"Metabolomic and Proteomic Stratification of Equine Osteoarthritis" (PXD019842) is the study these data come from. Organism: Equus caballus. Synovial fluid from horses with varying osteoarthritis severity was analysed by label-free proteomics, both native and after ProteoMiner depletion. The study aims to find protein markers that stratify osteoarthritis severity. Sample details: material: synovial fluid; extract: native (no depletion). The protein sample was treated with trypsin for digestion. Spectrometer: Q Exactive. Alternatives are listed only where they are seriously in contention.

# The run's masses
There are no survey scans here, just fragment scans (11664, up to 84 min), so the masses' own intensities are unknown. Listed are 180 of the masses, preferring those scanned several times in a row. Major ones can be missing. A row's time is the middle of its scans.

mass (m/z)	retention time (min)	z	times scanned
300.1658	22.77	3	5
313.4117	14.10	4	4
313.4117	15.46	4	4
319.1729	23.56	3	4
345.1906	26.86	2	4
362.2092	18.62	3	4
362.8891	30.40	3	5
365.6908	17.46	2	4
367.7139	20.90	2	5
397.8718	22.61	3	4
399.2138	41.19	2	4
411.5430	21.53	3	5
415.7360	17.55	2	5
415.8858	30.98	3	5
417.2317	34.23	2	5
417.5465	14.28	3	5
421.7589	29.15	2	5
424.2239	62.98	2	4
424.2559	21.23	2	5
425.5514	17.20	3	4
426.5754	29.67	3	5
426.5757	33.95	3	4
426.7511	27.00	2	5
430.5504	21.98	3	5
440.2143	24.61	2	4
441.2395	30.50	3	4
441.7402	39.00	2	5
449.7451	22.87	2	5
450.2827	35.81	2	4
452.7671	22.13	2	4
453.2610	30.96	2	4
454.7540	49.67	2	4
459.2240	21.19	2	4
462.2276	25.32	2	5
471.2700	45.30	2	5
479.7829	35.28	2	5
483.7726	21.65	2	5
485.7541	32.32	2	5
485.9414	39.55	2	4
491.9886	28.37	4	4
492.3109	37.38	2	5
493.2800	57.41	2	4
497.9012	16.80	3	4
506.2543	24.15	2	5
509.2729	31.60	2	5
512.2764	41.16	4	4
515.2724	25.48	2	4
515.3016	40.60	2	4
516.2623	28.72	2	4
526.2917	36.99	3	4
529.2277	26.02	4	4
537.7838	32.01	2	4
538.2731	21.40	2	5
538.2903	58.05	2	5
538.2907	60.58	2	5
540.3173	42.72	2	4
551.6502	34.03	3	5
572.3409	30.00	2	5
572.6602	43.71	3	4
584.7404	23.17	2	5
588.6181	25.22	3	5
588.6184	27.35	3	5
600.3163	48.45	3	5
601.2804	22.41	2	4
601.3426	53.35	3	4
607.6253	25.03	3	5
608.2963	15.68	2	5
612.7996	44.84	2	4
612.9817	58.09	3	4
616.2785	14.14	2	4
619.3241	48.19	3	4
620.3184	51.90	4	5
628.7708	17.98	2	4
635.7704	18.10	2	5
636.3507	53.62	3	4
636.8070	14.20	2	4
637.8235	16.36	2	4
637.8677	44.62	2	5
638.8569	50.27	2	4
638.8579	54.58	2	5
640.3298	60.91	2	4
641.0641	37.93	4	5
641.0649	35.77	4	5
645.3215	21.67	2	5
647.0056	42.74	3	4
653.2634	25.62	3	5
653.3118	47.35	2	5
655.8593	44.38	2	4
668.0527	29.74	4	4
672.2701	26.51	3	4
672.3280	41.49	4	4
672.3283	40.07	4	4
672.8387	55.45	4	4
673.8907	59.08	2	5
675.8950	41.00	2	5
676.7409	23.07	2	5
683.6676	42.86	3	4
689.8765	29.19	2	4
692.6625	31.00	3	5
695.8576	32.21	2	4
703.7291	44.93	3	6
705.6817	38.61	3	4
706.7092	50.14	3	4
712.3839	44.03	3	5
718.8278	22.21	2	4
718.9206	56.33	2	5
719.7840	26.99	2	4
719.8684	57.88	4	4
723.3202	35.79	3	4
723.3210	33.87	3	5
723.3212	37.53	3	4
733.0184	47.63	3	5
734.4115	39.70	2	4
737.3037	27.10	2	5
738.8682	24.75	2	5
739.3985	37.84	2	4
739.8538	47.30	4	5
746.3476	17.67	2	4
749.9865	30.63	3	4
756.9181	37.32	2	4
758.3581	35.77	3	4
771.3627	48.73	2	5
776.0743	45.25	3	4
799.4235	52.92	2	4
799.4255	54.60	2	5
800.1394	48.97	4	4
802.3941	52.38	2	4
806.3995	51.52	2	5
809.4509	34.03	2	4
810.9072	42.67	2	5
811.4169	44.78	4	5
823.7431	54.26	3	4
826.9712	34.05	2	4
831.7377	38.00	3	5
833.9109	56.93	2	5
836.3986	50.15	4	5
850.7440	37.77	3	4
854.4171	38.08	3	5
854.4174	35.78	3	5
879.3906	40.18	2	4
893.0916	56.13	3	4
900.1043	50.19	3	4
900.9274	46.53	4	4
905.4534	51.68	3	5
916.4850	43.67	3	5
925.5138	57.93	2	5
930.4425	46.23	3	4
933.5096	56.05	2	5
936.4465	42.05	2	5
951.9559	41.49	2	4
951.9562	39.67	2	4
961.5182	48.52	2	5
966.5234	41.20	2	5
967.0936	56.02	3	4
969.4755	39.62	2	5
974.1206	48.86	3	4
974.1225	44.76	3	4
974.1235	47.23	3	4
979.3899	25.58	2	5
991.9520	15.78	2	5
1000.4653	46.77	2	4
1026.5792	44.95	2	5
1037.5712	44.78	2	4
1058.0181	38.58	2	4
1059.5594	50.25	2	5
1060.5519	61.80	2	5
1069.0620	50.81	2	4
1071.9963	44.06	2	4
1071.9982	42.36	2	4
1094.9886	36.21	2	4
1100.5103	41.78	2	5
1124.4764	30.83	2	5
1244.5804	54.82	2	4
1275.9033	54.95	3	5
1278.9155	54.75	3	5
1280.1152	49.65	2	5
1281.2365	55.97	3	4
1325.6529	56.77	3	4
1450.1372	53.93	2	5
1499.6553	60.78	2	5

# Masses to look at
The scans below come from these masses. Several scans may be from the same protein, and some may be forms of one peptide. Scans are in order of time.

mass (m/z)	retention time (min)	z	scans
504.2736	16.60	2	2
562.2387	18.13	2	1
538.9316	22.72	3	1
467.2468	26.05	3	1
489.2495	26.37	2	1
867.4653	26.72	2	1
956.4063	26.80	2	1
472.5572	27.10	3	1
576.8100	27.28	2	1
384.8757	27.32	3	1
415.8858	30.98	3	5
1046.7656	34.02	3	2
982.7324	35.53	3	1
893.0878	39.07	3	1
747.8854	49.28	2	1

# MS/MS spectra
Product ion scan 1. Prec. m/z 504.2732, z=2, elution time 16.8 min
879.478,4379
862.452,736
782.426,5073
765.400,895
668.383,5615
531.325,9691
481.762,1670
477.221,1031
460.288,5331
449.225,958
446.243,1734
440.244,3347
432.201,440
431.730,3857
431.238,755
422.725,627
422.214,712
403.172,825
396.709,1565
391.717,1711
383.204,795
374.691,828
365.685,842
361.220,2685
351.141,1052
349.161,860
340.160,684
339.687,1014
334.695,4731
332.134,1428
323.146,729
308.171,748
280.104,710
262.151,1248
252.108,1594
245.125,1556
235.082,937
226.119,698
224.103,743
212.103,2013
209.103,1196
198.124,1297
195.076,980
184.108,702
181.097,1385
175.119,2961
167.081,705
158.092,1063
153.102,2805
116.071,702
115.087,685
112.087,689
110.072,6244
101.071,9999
Proposed peptide: [Carbamidomethyl]-APNHAVVSR
Estimated confidence: 90%
From: Serotransferrin (TF, P27425)
Annotated peaks: [(101.071, "a1"), (110.072, "imm. H"), (112.087, "imm. R-NH3"), (158.092, "y1-NH3"), (175.119, "y1"), (184.108, "int(PN-CO)"), (198.124, "a2"), (209.103, "int(HA)"), (212.103, "int(PN)"), (226.119, "b2"), (245.125, "y2-NH3"), (252.108, "int(NH)"), (262.151, "y2"), (308.171, "int(HAV)"), (323.146, "int(NHA)"), (334.695, "y6^2"), (340.160, "b3"), (349.161, "int(PNH)"), (361.220, "y3"), (383.204, "y7-NH3^2"), (391.717, "y7^2"), (422.214, "int(NHAV)"), (431.238, "y8-H2O^2"), (431.730, "y8-NH3^2"), (440.244, "y8^2"), (449.225, "a4"), (460.288, "y4"), (477.221, "b4"), (531.325, "y5"), (668.383, "y6"), (765.400, "y7-NH3"), (782.426, "y7"), (862.452, "y8-NH3"), (879.478, "y8")]

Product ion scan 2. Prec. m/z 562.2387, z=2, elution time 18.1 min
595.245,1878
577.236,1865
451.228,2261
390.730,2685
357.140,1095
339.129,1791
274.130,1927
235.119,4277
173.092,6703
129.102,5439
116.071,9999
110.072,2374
Proposed peptide: HPGSSEPGSDGP
Estimated confidence: 85%
Could also be: something unlisted (confidence 15%)
From: Fibrinogen alpha chain (FGA, A0A3Q2HTG2)
Annotated peaks: [(110.072, "imm. H"), (116.071, "y1"), (173.092, "y2"), (235.119, "b2"), (274.130, "b3-H2O"), (357.140, "y4-H2O"), (577.236, "b6-H2O"), (595.245, "b6")]

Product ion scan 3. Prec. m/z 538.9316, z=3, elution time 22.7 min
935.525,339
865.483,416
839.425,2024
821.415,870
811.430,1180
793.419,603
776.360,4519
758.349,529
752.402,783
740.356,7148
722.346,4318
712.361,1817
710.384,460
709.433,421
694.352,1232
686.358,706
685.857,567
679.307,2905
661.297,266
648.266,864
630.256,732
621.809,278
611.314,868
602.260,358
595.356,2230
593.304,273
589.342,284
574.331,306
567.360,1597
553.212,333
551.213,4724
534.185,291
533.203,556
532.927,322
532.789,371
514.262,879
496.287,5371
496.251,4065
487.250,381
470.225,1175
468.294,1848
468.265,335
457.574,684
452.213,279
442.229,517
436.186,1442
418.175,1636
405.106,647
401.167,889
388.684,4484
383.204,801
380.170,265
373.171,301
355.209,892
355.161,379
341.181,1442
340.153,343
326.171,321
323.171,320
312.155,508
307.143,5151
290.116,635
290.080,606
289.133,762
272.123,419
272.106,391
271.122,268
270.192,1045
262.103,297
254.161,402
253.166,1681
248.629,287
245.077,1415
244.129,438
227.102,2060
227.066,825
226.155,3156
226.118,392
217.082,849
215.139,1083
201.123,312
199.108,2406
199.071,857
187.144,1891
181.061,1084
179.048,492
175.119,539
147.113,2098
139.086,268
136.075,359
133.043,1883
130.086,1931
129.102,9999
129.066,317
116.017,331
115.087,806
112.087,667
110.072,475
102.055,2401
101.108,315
Proposed peptide: EDIRPEVPKDEC[Carbamidomethyl]K
Estimated confidence: 99%
From: Serotransferrin (TF, P27425)
Annotated peaks: [(101.108, "imm. K"), (102.055, "a1"), (112.087, "imm. R-NH3"), (129.102, "y1-H2O"), (130.086, "y1-NH3"), (133.043, "imm. C(cam)"), (147.113, "y1"), (199.108, "int(PE-CO)"), (217.082, "a2"), (226.155, "int(PK)"), (227.066, "b2-H2O"), (227.102, "int(PE)"), (244.129, "int(KD)"), (245.077, "b2"), (248.629, "b4-H2O^2"), (254.161, "int(RP)"), (270.192, "int(IR)"), (289.133, "y2-H2O"), (290.080, "int(EC[Carbamidomethyl])"), (290.116, "y2-NH3"), (307.143, "y2"), (326.171, "int(PEV)"), (341.181, "int(PKD)"), (355.161, "int(KDE-H2O)"), (373.171, "int(KDE)"), (380.170, "y6-NH3^2"), (383.204, "int(RPE)"), (388.684, "y6^2"), (405.106, "int(DEC[Carbamidomethyl])"), (418.175, "y3-H2O"), (436.186, "y3"), (457.574, "y11^3"), (470.225, "int(PKDE)"), (496.251, "b4-H2O"), (496.287, "int(IRPE)"), (514.262, "b4"), (532.789, "b9^2"), (532.927, "prec-H2O^3"), (533.203, "y4-H2O"), (534.185, "y4-NH3"), (551.213, "y4"), (593.304, "b5-H2O"), (611.314, "b5"), (630.256, "int(PKDEC[Carbamidomethyl])"), (661.297, "y5-H2O"), (679.307, "y5"), (685.857, "y11^2"), (686.358, "y11^2 iso1"), (712.361, "a6"), (722.346, "b6-H2O"), (740.356, "b6"), (758.349, "y6-H2O"), (776.360, "y6"), (811.430, "a7"), (821.415, "b7-H2O"), (839.425, "b7")]

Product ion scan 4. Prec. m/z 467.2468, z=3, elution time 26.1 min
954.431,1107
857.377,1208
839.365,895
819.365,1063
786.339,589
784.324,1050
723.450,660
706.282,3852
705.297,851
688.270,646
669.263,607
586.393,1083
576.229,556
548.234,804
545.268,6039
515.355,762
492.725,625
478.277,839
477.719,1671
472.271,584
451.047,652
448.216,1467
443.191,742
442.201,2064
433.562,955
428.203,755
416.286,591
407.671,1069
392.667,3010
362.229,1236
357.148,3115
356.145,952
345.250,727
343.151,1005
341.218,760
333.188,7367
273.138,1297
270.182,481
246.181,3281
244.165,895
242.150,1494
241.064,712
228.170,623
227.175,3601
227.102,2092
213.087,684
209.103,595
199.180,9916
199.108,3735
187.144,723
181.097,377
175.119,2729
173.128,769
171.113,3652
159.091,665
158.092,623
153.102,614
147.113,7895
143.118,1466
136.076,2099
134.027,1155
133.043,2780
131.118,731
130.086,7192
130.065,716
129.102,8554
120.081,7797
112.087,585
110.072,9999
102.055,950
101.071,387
Proposed peptide: TPEEGYHAVAVVK
Estimated confidence: 99%
From: Serotransferrin (TF, P27425)
Annotated peaks: [(102.055, "imm. E"), (110.072, "imm. H"), (129.102, "y1-H2O"), (130.086, "y1-NH3"), (136.076, "imm. Y"), (147.113, "y1"), (171.113, "a2"), (173.128, "y3^2"), (181.097, "b2-H2O"), (199.108, "b2"), (228.170, "y2-H2O"), (242.150, "int(AVA)"), (246.181, "y2"), (270.182, "int(VAV)"), (341.218, "int(AVAV)"), (345.250, "y3"), (356.145, "int(PEE)"), (362.229, "y7^2"), (407.671, "b7^2"), (416.286, "y4"), (433.562, "y12^3"), (443.191, "b8^2"), (472.271, "y9^2"), (492.725, "b9^2"), (515.355, "y5"), (576.229, "int(PEEGY)"), (586.393, "y6"), (723.450, "y7")]

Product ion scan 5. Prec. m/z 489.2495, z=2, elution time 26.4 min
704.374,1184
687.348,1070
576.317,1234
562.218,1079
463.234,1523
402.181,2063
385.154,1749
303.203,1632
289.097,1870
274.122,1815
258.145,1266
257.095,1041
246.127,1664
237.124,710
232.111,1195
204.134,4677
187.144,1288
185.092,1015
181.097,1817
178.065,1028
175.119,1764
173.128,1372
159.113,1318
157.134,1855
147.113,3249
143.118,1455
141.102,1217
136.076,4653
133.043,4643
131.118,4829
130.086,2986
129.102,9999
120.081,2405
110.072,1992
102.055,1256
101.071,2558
Proposed peptide: LC[Carbamidomethyl]QLC[Carbamidomethyl]VGK
Estimated confidence: 99%
From: Serotransferrin (TF, P27425)
Annotated peaks: [(101.071, "imm. Q"), (129.102, "y1-H2O"), (130.086, "y1-NH3"), (133.043, "imm. C(cam)"), (147.113, "y1"), (204.134, "y2"), (246.127, "a2"), (274.122, "b2"), (303.203, "y3"), (385.154, "b3-NH3"), (402.181, "b3"), (463.234, "y4"), (576.317, "y5"), (687.348, "y6-NH3"), (704.374, "y6")]

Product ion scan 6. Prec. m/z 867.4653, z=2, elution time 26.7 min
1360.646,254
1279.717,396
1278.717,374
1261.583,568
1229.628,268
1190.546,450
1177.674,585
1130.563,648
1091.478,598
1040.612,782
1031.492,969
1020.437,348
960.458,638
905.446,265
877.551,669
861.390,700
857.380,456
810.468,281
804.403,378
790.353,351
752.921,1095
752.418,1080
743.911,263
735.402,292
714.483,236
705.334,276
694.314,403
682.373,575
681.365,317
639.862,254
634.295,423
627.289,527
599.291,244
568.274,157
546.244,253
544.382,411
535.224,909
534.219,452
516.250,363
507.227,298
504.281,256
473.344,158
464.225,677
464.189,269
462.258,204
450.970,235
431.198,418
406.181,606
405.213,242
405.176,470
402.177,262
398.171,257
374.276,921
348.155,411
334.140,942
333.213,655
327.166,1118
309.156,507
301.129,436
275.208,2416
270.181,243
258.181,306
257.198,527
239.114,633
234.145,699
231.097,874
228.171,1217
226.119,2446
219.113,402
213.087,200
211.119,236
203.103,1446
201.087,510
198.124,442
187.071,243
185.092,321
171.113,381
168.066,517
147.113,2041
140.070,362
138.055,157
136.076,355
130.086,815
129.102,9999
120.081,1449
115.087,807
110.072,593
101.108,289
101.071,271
Proposed peptide: TEPQTHYYAVAVVKK
Estimated confidence: 99%
From: Serotransferrin (TF, P27425)
Annotated peaks: [(101.071, "imm. Q"), (101.108, "imm. K"), (110.072, "imm. H"), (129.102, "y1-H2O"), (130.086, "y1-NH3"), (136.076, "imm. Y"), (147.113, "y1"), (203.103, "a2"), (213.087, "b2-H2O"), (231.097, "b2"), (257.198, "y2-H2O"), (258.181, "y2-NH3"), (270.181, "int(VAV)"), (275.208, "y2"), (309.156, "int(PQT-H2O)"), (327.166, "int(PQT)"), (374.276, "y3"), (398.171, "int(YYA)"), (402.177, "int(THY)"), (405.213, "int(YAVA)"), (464.189, "int(HYY)"), (464.225, "int(PQTH)"), (473.344, "y4"), (544.382, "y5"), (546.244, "b9^2"), (627.289, "int(PQTHY)"), (639.862, "y11^2"), (694.314, "b6"), (714.483, "y7"), (743.911, "y13-NH3^2"), (752.418, "y13^2"), (752.921, "y13^2 iso1"), (790.353, "int(PQTHYY)"), (857.380, "b7"), (877.551, "y8"), (1020.437, "b8"), (1040.612, "y9"), (1091.478, "b9"), (1177.674, "y10"), (1190.546, "b10"), (1261.583, "b11"), (1278.717, "y11"), (1279.717, "y11 iso1"), (1360.646, "b12")]

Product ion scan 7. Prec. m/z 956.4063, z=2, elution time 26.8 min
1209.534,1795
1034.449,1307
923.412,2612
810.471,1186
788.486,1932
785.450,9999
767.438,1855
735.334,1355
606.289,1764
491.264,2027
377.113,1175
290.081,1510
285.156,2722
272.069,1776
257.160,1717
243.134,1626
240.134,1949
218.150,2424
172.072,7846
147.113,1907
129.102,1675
Proposed peptide: GNIEC[Carbamidomethyl]ESAQSTEDC[Carbamidomethyl]IAK
Estimated confidence: 99%
From: Serotransferrin (TF, P27425)
Annotated peaks: [(129.102, "y1-H2O"), (147.113, "y1"), (172.072, "b2"), (218.150, "y2"), (243.134, "int(IE)"), (257.160, "a3"), (272.069, "int(EC[Carbamidomethyl]-H2O)"), (285.156, "b3"), (290.081, "int(EC[Carbamidomethyl])"), (377.113, "int(C[Carbamidomethyl]ES)"), (491.264, "y4"), (606.289, "y5"), (735.334, "y6"), (923.412, "y8"), (1034.449, "y9-NH3"), (1209.534, "y11")]

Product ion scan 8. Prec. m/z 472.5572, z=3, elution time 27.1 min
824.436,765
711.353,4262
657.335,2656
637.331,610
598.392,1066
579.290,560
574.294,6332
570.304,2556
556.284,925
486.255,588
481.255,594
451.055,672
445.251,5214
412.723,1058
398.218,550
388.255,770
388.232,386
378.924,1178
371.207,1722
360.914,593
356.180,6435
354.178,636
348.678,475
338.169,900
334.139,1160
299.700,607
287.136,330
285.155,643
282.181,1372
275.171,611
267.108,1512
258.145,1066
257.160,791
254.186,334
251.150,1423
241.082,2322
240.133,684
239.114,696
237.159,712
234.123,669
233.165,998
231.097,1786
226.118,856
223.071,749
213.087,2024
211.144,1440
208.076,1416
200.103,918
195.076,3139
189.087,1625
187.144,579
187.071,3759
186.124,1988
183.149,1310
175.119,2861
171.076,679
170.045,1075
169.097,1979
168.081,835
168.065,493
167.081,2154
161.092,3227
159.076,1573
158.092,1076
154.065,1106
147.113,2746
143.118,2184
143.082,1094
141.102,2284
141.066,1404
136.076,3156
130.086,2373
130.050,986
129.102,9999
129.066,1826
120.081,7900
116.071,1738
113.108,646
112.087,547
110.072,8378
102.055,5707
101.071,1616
Proposed peptide: EEGEFLHEGGGVR
Estimated confidence: 99%
From: Fibrinogen alpha chain (FGA, A0A3Q2HTG2)
Annotated peaks: [(102.055, "a1"), (110.072, "imm. H"), (112.087, "imm. R-NH3"), (120.081, "imm. F"), (158.092, "y1-NH3"), (175.119, "y1"), (231.097, "a2"), (241.082, "b2-H2O"), (257.160, "y2-NH3"), (334.139, "int(GEF)"), (356.180, "y7^2"), (371.207, "y4-NH3"), (388.232, "y4"), (398.218, "int(FLH)"), (412.723, "y8^2"), (445.251, "y5"), (486.255, "y9^2"), (556.284, "y6-H2O"), (574.294, "y6"), (579.290, "y11^2"), (711.353, "y7"), (824.436, "y8")]

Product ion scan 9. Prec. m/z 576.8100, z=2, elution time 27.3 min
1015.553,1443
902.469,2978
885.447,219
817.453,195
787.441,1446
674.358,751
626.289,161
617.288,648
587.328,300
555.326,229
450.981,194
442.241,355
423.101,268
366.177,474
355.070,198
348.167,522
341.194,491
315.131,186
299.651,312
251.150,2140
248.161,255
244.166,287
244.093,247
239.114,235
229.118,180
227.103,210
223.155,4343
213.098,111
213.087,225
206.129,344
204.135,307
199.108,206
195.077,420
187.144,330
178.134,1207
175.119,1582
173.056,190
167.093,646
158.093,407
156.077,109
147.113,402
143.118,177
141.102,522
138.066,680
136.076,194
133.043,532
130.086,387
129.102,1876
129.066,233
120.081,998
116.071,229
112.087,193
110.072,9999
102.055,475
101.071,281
Proposed peptide: HLDLSGNQLR
Estimated confidence: 99%
From: Leucine rich alpha-2-glycoprotein 1 (LRG1, A0A9L0T558)
Annotated peaks: [(101.071, "imm. Q"), (110.072, "imm. H"), (112.087, "imm. R-NH3"), (158.093, "y1-NH3"), (175.119, "y1"), (223.155, "a2"), (229.118, "int(LD)"), (251.150, "b2"), (348.167, "b3-H2O"), (366.177, "b3"), (587.328, "y5"), (674.358, "y6"), (787.441, "y7"), (885.447, "y8-NH3"), (902.469, "y8"), (1015.553, "y9")]

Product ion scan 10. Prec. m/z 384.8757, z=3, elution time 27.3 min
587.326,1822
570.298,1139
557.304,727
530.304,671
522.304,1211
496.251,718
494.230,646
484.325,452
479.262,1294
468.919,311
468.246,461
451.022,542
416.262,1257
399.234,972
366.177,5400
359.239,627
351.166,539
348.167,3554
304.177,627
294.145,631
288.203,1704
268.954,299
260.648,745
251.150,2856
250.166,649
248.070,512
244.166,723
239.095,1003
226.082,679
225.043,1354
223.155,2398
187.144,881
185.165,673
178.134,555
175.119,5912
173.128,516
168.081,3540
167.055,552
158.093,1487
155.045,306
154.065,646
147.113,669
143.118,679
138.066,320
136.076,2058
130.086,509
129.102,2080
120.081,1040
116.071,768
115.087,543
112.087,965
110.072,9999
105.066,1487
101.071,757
The same neutral mass as scan 9, in a different charge state and at about the same time. The peaks in common include scan 9's b2, b3, y1 and y5.
Proposed peptide: HLDLSGNQLR
Estimated confidence: 99%
From: Leucine rich alpha-2-glycoprotein 1 (LRG1, A0A9L0T558)
Annotated peaks: [(101.071, "imm. Q"), (110.072, "imm. H"), (112.087, "imm. R-NH3"), (158.093, "y1-NH3"), (175.119, "y1"), (223.155, "a2"), (251.150, "b2"), (288.203, "y2"), (348.167, "b3-H2O"), (366.177, "b3"), (399.234, "y3-NH3"), (416.262, "y3"), (479.262, "b4"), (530.304, "y4"), (570.298, "y5-NH3"), (587.326, "y5")]

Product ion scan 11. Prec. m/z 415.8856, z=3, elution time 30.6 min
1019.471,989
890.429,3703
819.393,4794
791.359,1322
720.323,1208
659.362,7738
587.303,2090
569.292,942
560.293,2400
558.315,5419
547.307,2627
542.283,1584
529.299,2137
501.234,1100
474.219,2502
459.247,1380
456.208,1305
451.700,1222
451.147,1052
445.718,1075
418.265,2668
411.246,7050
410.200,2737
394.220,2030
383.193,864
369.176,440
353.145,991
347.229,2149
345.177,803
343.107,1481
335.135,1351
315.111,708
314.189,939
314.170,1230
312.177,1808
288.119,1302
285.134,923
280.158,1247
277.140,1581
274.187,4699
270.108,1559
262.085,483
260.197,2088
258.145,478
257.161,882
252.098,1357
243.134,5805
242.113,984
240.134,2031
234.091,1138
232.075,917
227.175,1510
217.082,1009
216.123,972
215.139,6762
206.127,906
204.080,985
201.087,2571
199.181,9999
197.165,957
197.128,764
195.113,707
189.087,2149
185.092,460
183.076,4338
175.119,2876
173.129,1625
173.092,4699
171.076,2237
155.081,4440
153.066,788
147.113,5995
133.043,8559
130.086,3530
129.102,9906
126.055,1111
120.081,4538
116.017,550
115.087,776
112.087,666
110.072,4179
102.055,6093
Proposed peptide: LLEAC[Carbamidomethyl]TFHRV
Estimated confidence: 99%
From: Serotransferrin (TF, P27425)
Annotated peaks: [(102.055, "imm. E"), (110.072, "imm. H"), (112.087, "imm. R-NH3"), (120.081, "imm. F"), (133.043, "imm. C(cam)"), (199.181, "a2"), (206.127, "y3^2"), (227.175, "b2"), (257.161, "y2-NH3"), (274.187, "y2"), (314.170, "int(LEA)"), (394.220, "y3-NH3"), (410.200, "y6^2"), (411.246, "y3"), (445.718, "y7^2"), (501.234, "y8-H2O^2"), (542.283, "int(TFHR)"), (558.315, "y4"), (659.362, "y5"), (819.393, "y6"), (890.429, "y7"), (1019.471, "y8")]

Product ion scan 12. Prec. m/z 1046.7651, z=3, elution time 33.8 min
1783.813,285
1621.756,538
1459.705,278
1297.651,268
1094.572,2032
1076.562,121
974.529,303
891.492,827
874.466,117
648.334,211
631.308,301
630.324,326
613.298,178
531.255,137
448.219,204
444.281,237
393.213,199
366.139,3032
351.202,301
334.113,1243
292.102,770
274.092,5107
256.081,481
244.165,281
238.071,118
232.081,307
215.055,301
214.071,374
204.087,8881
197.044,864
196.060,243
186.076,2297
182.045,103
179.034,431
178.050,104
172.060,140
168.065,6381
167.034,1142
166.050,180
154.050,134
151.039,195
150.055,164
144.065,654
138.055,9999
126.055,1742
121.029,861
Proposed peptide: YAN[Glycan:HexNAc5Hex4NeuAc2]VSLPK picked at isotope +1
Estimated confidence: 90%
From: Serpin family A member 1 (SERPINA1, F7CYP1)
Annotated peaks: [(138.055, "HexNAc fragment"), (144.065, "HexNAc fragment"), (168.065, "HexNAc-2H2O"), (186.076, "HexNAc-H2O"), (204.087, "HexNAc"), (244.165, "y2"), (274.092, "NeuAc-H2O"), (292.102, "NeuAc"), (366.139, "HexHexNAc"), (444.281, "y4"), (448.219, "b4"), (630.324, "b6-H2O"), (631.308, "b6-NH3"), (648.334, "b6"), (891.492, "Y0"), (1094.572, "Y1"), (1297.651, "Y2"), (1459.705, "Y3"), (1621.756, "Y4"), (1783.813, "Y5")]

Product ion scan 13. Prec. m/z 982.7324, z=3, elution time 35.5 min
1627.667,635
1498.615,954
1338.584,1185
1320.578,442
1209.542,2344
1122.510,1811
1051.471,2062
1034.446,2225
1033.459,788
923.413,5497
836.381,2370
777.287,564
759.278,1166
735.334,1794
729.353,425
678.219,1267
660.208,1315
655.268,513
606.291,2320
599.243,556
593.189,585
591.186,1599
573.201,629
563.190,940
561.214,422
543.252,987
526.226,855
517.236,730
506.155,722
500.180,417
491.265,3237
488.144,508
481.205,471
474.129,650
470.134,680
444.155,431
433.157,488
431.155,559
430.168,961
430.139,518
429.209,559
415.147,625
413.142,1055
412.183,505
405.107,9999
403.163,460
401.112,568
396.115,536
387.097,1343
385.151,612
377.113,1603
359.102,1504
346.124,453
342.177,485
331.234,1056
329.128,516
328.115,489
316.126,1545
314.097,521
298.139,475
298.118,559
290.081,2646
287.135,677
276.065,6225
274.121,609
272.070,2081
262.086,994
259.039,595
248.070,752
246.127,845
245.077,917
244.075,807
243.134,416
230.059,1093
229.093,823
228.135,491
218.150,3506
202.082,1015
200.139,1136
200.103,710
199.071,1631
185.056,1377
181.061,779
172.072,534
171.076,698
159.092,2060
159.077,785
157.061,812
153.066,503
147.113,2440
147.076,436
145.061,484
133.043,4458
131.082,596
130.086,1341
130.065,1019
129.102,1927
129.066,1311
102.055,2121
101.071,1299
Compared with scan 7, this peptide measures about 1034.38 Da heavier. Recurring here: scan 7's y1, y2, y4, y5, y6, y8 and y11.
Proposed peptide: C[Carbamidomethyl]DEWSVNSGGNIEC[Carbamidomethyl]ESAQSTEDC[Carbamidomethyl]IAK
Estimated confidence: 99%
From: Serotransferrin (TF, P27425)
Annotated peaks: [(101.071, "imm. Q"), (102.055, "imm. E"), (129.102, "y1-H2O"), (130.086, "y1-NH3"), (131.082, "int(SA-CO)"), (133.043, "a1"), (145.061, "int(SG)"), (147.113, "y1"), (159.077, "int(SA)"), (159.092, "imm. W"), (172.072, "int(GN)"), (200.103, "int(AQ)"), (200.139, "y2-H2O"), (202.082, "int(NS)"), (218.150, "y2"), (228.135, "int(NI)"), (229.093, "int(GGN)"), (243.134, "int(IE)"), (245.077, "int(DE)"), (248.070, "a2"), (262.086, "int(EC[Carbamidomethyl]-CO)"), (272.070, "int(EC[Carbamidomethyl]-H2O)"), (274.121, "int(WS)"), (276.065, "b2"), (287.135, "int(SAQ)"), (290.081, "int(EC[Carbamidomethyl])"), (298.118, "int(EW-H2O)"), (316.126, "int(EW)"), (328.115, "int(TED-H2O)"), (331.234, "y3"), (342.177, "int(GGNI)"), (346.124, "int(TED)"), (377.113, "a3"), (385.151, "int(EWS-H2O)"), (387.097, "b3-H2O"), (403.163, "int(EWS)"), (405.107, "b3"), (431.155, "int(DEW)"), (433.157, "int(STED)"), (491.265, "y4"), (506.155, "int(EC[Carbamidomethyl]ES)"), (517.236, "y9-H2O^2"), (563.190, "a4"), (591.186, "b4"), (606.291, "y5"), (660.208, "b5-H2O"), (678.219, "b5"), (735.334, "y6"), (759.278, "b6-H2O"), (777.287, "b6"), (836.381, "y7"), (923.413, "y8"), (1033.459, "y9-H2O"), (1034.446, "y9-NH3"), (1051.471, "y9"), (1122.510, "y10"), (1209.542, "y11"), (1320.578, "y12-H2O"), (1338.584, "y12"), (1498.615, "y13"), (1627.667, "y14")]

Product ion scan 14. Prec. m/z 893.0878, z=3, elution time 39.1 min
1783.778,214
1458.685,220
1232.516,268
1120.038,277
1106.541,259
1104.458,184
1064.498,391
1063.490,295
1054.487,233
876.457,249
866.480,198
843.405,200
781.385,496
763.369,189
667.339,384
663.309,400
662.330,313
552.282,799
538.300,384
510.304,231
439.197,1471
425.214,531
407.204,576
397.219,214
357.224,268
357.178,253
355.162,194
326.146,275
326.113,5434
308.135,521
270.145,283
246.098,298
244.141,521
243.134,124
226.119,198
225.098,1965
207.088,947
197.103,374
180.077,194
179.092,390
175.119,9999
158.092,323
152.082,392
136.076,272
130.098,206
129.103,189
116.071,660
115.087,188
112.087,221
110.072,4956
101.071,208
Proposed peptide: HSTVLENLPQEADRDEYQLLC[Trioxidation]R
Estimated confidence: 90%
From: Serotransferrin (TF, P27425)
Annotated peaks: [(101.071, "imm. Q"), (110.072, "imm. H"), (112.087, "imm. R-NH3"), (136.076, "imm. Y"), (158.092, "y1-NH3"), (175.119, "y1"), (197.103, "a2"), (207.088, "b2-H2O"), (225.098, "b2"), (226.119, "int(PQ)"), (243.134, "int(LE)"), (308.135, "b3-H2O"), (326.113, "y2"), (326.146, "b3"), (355.162, "int(PQE)"), (357.178, "int(LEN)"), (397.219, "a4"), (407.204, "b4-H2O"), (425.214, "b4"), (439.197, "y3"), (510.304, "a5"), (538.300, "b5"), (552.282, "y4"), (663.309, "y5-NH3"), (667.339, "b6"), (763.369, "b7-H2O"), (781.385, "b7"), (843.405, "y6"), (876.457, "b8-H2O"), (1054.487, "b18-H2O^2"), (1063.490, "b18^2"), (1120.038, "b19^2"), (1783.778, "y14")]

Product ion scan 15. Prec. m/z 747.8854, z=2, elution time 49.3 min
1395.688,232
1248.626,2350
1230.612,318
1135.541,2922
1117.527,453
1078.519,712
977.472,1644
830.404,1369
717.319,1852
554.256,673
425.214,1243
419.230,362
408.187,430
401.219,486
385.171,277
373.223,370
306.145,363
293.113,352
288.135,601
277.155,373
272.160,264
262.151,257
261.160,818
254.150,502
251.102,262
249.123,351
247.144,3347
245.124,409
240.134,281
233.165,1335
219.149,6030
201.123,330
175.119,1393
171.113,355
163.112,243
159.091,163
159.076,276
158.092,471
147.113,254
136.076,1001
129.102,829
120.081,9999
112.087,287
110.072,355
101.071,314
Proposed peptide: unidentified

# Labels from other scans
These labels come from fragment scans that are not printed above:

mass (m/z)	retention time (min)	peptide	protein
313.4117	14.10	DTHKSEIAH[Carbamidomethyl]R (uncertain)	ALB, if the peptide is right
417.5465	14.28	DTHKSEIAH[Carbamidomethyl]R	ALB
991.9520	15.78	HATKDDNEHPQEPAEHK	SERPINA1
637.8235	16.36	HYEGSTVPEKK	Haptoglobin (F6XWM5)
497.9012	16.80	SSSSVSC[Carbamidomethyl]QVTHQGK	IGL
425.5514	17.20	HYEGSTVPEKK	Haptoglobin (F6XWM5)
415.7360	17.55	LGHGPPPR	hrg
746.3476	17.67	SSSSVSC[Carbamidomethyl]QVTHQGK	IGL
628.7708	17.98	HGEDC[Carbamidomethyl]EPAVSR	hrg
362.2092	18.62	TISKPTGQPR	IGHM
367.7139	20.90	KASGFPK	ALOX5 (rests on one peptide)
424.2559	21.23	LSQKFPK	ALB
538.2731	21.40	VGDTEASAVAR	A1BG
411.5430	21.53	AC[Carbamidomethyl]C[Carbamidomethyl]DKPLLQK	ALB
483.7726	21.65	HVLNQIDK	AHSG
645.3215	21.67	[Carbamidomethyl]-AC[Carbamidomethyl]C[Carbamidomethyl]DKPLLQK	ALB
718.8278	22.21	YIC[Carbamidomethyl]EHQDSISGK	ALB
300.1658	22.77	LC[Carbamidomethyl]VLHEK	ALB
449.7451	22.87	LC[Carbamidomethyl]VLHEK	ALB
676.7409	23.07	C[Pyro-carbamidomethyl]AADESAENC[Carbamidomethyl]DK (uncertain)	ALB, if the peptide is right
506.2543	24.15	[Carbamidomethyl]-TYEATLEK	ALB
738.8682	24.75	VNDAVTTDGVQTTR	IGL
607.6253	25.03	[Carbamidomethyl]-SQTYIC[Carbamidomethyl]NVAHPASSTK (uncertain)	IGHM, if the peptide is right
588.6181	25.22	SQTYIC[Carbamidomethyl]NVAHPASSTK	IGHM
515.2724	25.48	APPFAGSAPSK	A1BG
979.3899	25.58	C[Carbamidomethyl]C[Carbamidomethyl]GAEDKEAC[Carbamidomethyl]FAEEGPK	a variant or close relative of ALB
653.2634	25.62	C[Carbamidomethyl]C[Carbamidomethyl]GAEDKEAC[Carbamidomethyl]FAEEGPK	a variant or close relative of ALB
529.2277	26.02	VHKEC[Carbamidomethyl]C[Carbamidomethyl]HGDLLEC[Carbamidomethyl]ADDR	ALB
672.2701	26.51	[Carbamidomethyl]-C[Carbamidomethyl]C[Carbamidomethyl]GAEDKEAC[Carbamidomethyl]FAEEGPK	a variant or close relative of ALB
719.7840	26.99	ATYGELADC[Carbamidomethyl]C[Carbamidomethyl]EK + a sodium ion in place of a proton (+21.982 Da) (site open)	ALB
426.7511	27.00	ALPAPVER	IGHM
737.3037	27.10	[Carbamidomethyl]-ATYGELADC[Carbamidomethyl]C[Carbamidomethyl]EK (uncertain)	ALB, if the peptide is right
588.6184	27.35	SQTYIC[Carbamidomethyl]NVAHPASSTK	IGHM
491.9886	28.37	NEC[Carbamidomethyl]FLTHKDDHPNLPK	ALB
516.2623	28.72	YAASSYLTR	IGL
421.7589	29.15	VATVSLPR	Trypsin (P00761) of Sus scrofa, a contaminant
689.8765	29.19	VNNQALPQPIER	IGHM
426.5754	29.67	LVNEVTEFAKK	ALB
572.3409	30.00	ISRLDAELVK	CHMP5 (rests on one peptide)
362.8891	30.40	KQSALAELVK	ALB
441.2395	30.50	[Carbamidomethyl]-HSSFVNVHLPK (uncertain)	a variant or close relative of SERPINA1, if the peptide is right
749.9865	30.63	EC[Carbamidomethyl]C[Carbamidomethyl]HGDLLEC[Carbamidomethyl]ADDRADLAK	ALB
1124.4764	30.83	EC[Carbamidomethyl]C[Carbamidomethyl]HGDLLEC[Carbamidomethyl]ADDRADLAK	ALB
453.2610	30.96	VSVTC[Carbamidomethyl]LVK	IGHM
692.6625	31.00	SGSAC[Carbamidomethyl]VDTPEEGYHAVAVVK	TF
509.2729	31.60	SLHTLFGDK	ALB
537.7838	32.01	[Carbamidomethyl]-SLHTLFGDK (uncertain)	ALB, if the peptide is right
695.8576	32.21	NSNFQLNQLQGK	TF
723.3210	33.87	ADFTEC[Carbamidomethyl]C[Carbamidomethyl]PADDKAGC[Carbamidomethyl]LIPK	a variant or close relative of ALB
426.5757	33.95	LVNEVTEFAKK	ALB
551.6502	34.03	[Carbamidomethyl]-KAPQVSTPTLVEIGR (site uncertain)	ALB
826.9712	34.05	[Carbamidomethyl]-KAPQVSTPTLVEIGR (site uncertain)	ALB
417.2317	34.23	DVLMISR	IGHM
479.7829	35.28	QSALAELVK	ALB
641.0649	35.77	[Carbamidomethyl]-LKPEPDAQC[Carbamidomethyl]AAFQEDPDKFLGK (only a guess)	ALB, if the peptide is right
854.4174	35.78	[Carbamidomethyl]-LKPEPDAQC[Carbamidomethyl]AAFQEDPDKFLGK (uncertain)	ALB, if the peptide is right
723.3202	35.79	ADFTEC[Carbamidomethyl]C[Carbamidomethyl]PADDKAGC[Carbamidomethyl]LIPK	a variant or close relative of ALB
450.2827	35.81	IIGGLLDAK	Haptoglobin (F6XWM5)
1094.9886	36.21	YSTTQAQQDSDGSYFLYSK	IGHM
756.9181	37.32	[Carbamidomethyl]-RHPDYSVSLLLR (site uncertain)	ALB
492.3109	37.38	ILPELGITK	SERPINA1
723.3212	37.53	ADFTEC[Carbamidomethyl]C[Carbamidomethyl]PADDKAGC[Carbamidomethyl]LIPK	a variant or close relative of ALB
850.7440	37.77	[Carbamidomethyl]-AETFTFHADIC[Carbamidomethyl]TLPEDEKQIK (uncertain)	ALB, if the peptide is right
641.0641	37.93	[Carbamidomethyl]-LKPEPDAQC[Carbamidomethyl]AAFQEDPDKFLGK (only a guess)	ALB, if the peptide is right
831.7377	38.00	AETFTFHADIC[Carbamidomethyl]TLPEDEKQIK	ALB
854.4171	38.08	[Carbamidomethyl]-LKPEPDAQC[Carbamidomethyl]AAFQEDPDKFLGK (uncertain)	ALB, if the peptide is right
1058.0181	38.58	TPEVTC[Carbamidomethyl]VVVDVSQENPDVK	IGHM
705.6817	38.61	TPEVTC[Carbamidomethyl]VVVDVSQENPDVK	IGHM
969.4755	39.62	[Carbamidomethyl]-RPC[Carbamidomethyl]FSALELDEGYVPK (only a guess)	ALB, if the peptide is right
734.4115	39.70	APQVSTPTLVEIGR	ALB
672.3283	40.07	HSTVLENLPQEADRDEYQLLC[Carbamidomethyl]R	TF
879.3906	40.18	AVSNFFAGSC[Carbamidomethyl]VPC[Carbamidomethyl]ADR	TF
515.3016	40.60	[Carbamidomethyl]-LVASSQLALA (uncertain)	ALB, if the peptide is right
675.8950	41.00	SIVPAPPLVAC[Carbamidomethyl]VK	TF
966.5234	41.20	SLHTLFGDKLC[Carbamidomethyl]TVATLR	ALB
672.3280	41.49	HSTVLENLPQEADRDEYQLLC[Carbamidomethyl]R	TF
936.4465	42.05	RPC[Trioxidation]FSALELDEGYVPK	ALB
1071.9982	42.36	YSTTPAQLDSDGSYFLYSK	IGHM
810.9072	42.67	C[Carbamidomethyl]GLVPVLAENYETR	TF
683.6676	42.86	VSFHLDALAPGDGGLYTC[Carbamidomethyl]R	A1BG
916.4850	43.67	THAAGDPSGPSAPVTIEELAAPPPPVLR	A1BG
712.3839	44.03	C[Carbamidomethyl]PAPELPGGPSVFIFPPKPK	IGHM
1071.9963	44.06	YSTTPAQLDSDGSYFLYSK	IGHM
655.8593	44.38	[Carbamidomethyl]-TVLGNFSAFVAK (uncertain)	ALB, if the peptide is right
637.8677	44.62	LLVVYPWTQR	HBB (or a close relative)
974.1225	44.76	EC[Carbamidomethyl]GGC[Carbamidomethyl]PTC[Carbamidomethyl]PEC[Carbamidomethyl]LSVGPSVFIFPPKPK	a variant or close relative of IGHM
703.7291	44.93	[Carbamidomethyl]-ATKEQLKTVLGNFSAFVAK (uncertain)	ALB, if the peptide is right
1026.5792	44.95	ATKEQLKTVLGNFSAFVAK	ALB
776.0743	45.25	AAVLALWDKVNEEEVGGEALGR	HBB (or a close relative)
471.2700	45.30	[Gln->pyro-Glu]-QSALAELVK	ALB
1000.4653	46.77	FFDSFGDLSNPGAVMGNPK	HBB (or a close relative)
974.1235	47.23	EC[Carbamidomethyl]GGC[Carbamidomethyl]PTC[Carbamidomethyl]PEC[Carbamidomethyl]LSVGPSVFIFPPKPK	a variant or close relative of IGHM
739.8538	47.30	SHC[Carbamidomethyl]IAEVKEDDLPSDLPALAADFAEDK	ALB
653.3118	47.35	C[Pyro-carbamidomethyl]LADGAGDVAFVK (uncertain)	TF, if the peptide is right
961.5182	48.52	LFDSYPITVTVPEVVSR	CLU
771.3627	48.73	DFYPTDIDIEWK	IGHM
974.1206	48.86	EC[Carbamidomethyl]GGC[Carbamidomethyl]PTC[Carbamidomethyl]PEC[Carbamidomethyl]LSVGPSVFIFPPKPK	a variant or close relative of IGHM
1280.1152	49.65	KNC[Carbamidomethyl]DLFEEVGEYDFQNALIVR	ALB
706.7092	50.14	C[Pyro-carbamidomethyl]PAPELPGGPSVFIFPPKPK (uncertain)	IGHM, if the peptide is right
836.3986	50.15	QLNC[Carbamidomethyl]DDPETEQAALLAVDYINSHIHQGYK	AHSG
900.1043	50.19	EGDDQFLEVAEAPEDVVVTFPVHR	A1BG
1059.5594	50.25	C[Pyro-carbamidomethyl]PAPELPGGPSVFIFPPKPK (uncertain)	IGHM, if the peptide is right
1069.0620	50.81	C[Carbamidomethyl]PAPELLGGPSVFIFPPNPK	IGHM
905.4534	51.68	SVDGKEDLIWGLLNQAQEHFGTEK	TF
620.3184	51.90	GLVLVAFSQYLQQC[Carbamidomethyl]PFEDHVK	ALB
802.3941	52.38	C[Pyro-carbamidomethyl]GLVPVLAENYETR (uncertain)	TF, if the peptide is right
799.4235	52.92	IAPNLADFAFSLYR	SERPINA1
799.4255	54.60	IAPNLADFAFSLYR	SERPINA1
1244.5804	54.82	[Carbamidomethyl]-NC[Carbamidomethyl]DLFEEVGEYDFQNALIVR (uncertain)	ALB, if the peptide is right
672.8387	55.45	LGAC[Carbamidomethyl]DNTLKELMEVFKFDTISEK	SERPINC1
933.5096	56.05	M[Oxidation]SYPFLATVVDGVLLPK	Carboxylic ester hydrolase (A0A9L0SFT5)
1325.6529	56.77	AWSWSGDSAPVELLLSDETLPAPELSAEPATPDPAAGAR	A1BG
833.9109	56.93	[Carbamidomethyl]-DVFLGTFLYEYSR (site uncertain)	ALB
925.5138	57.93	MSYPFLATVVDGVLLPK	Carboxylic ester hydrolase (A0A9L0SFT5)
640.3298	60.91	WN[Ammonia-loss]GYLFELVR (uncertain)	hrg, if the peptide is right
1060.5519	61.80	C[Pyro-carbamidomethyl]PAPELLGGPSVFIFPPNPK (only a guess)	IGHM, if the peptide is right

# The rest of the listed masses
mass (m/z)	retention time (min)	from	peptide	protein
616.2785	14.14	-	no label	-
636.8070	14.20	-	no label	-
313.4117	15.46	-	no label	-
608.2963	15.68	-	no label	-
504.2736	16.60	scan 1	[Carbamidomethyl]-APNHAVVSR	TF
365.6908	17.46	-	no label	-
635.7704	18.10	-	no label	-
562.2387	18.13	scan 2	HPGSSEPGSDGP	FGA
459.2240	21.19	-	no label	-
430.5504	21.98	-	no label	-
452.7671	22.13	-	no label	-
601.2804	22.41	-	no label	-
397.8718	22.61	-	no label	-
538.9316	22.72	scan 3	EDIRPEVPKDEC[Carbamidomethyl]K	TF
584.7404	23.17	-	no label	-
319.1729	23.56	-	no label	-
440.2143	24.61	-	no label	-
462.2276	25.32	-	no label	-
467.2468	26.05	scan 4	TPEEGYHAVAVVK	TF
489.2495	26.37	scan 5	LC[Carbamidomethyl]QLC[Carbamidomethyl]VGK	TF
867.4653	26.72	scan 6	TEPQTHYYAVAVVKK	TF
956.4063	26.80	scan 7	GNIEC[Carbamidomethyl]ESAQSTEDC[Carbamidomethyl]IAK	TF
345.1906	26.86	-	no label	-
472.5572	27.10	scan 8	EEGEFLHEGGGVR	FGA
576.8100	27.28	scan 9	HLDLSGNQLR	LRG1
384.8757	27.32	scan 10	HLDLSGNQLR	LRG1
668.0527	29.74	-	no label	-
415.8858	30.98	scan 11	LLEAC[Carbamidomethyl]TFHRV	TF
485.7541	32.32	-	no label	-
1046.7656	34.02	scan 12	YAN[Glycan:HexNAc5Hex4NeuAc2]VSLPK picked at isotope +1	SERPINA1
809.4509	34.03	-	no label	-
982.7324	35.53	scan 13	C[Carbamidomethyl]DEWSVNSGGNIEC[Carbamidomethyl]ESAQSTEDC[Carbamidomethyl]IAK	TF
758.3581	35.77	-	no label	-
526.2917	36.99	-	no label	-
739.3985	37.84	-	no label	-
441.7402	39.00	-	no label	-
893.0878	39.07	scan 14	HSTVLENLPQEADRDEYQLLC[Trioxidation]R	TF
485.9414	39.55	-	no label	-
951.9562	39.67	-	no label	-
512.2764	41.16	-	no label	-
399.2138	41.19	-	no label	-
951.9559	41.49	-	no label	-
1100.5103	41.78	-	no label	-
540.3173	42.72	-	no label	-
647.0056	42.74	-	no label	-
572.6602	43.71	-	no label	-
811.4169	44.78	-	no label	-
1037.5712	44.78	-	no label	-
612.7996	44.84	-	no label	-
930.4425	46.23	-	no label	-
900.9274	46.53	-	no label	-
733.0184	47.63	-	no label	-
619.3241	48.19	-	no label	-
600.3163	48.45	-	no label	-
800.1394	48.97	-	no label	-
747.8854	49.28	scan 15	no label	-
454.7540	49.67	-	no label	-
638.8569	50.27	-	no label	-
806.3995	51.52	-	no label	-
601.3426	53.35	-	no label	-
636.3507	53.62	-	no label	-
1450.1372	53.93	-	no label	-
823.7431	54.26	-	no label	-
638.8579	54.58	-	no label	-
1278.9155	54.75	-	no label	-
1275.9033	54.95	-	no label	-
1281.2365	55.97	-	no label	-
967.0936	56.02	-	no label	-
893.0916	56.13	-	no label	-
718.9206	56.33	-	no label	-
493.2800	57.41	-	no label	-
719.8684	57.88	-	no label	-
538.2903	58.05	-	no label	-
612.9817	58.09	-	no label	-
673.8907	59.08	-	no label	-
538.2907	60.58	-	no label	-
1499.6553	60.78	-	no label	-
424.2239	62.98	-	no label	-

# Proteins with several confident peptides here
- Scans 1, 3, 4, 5, 6, 7, 11, 13 and 14: 9 peptides of Serotransferrin (TF, P27425). These scans cover residues 105-119, 186-193, 228-249, 349-361, 376-401, 444-456, 609-617 and 697-706 of its 706 residues.
- Scans 2 and 8: 2 peptides of Fibrinogen alpha chain (FGA, A0A3Q2HTG2). These scans cover residues 20-32 and 412-423 of its 733 residues.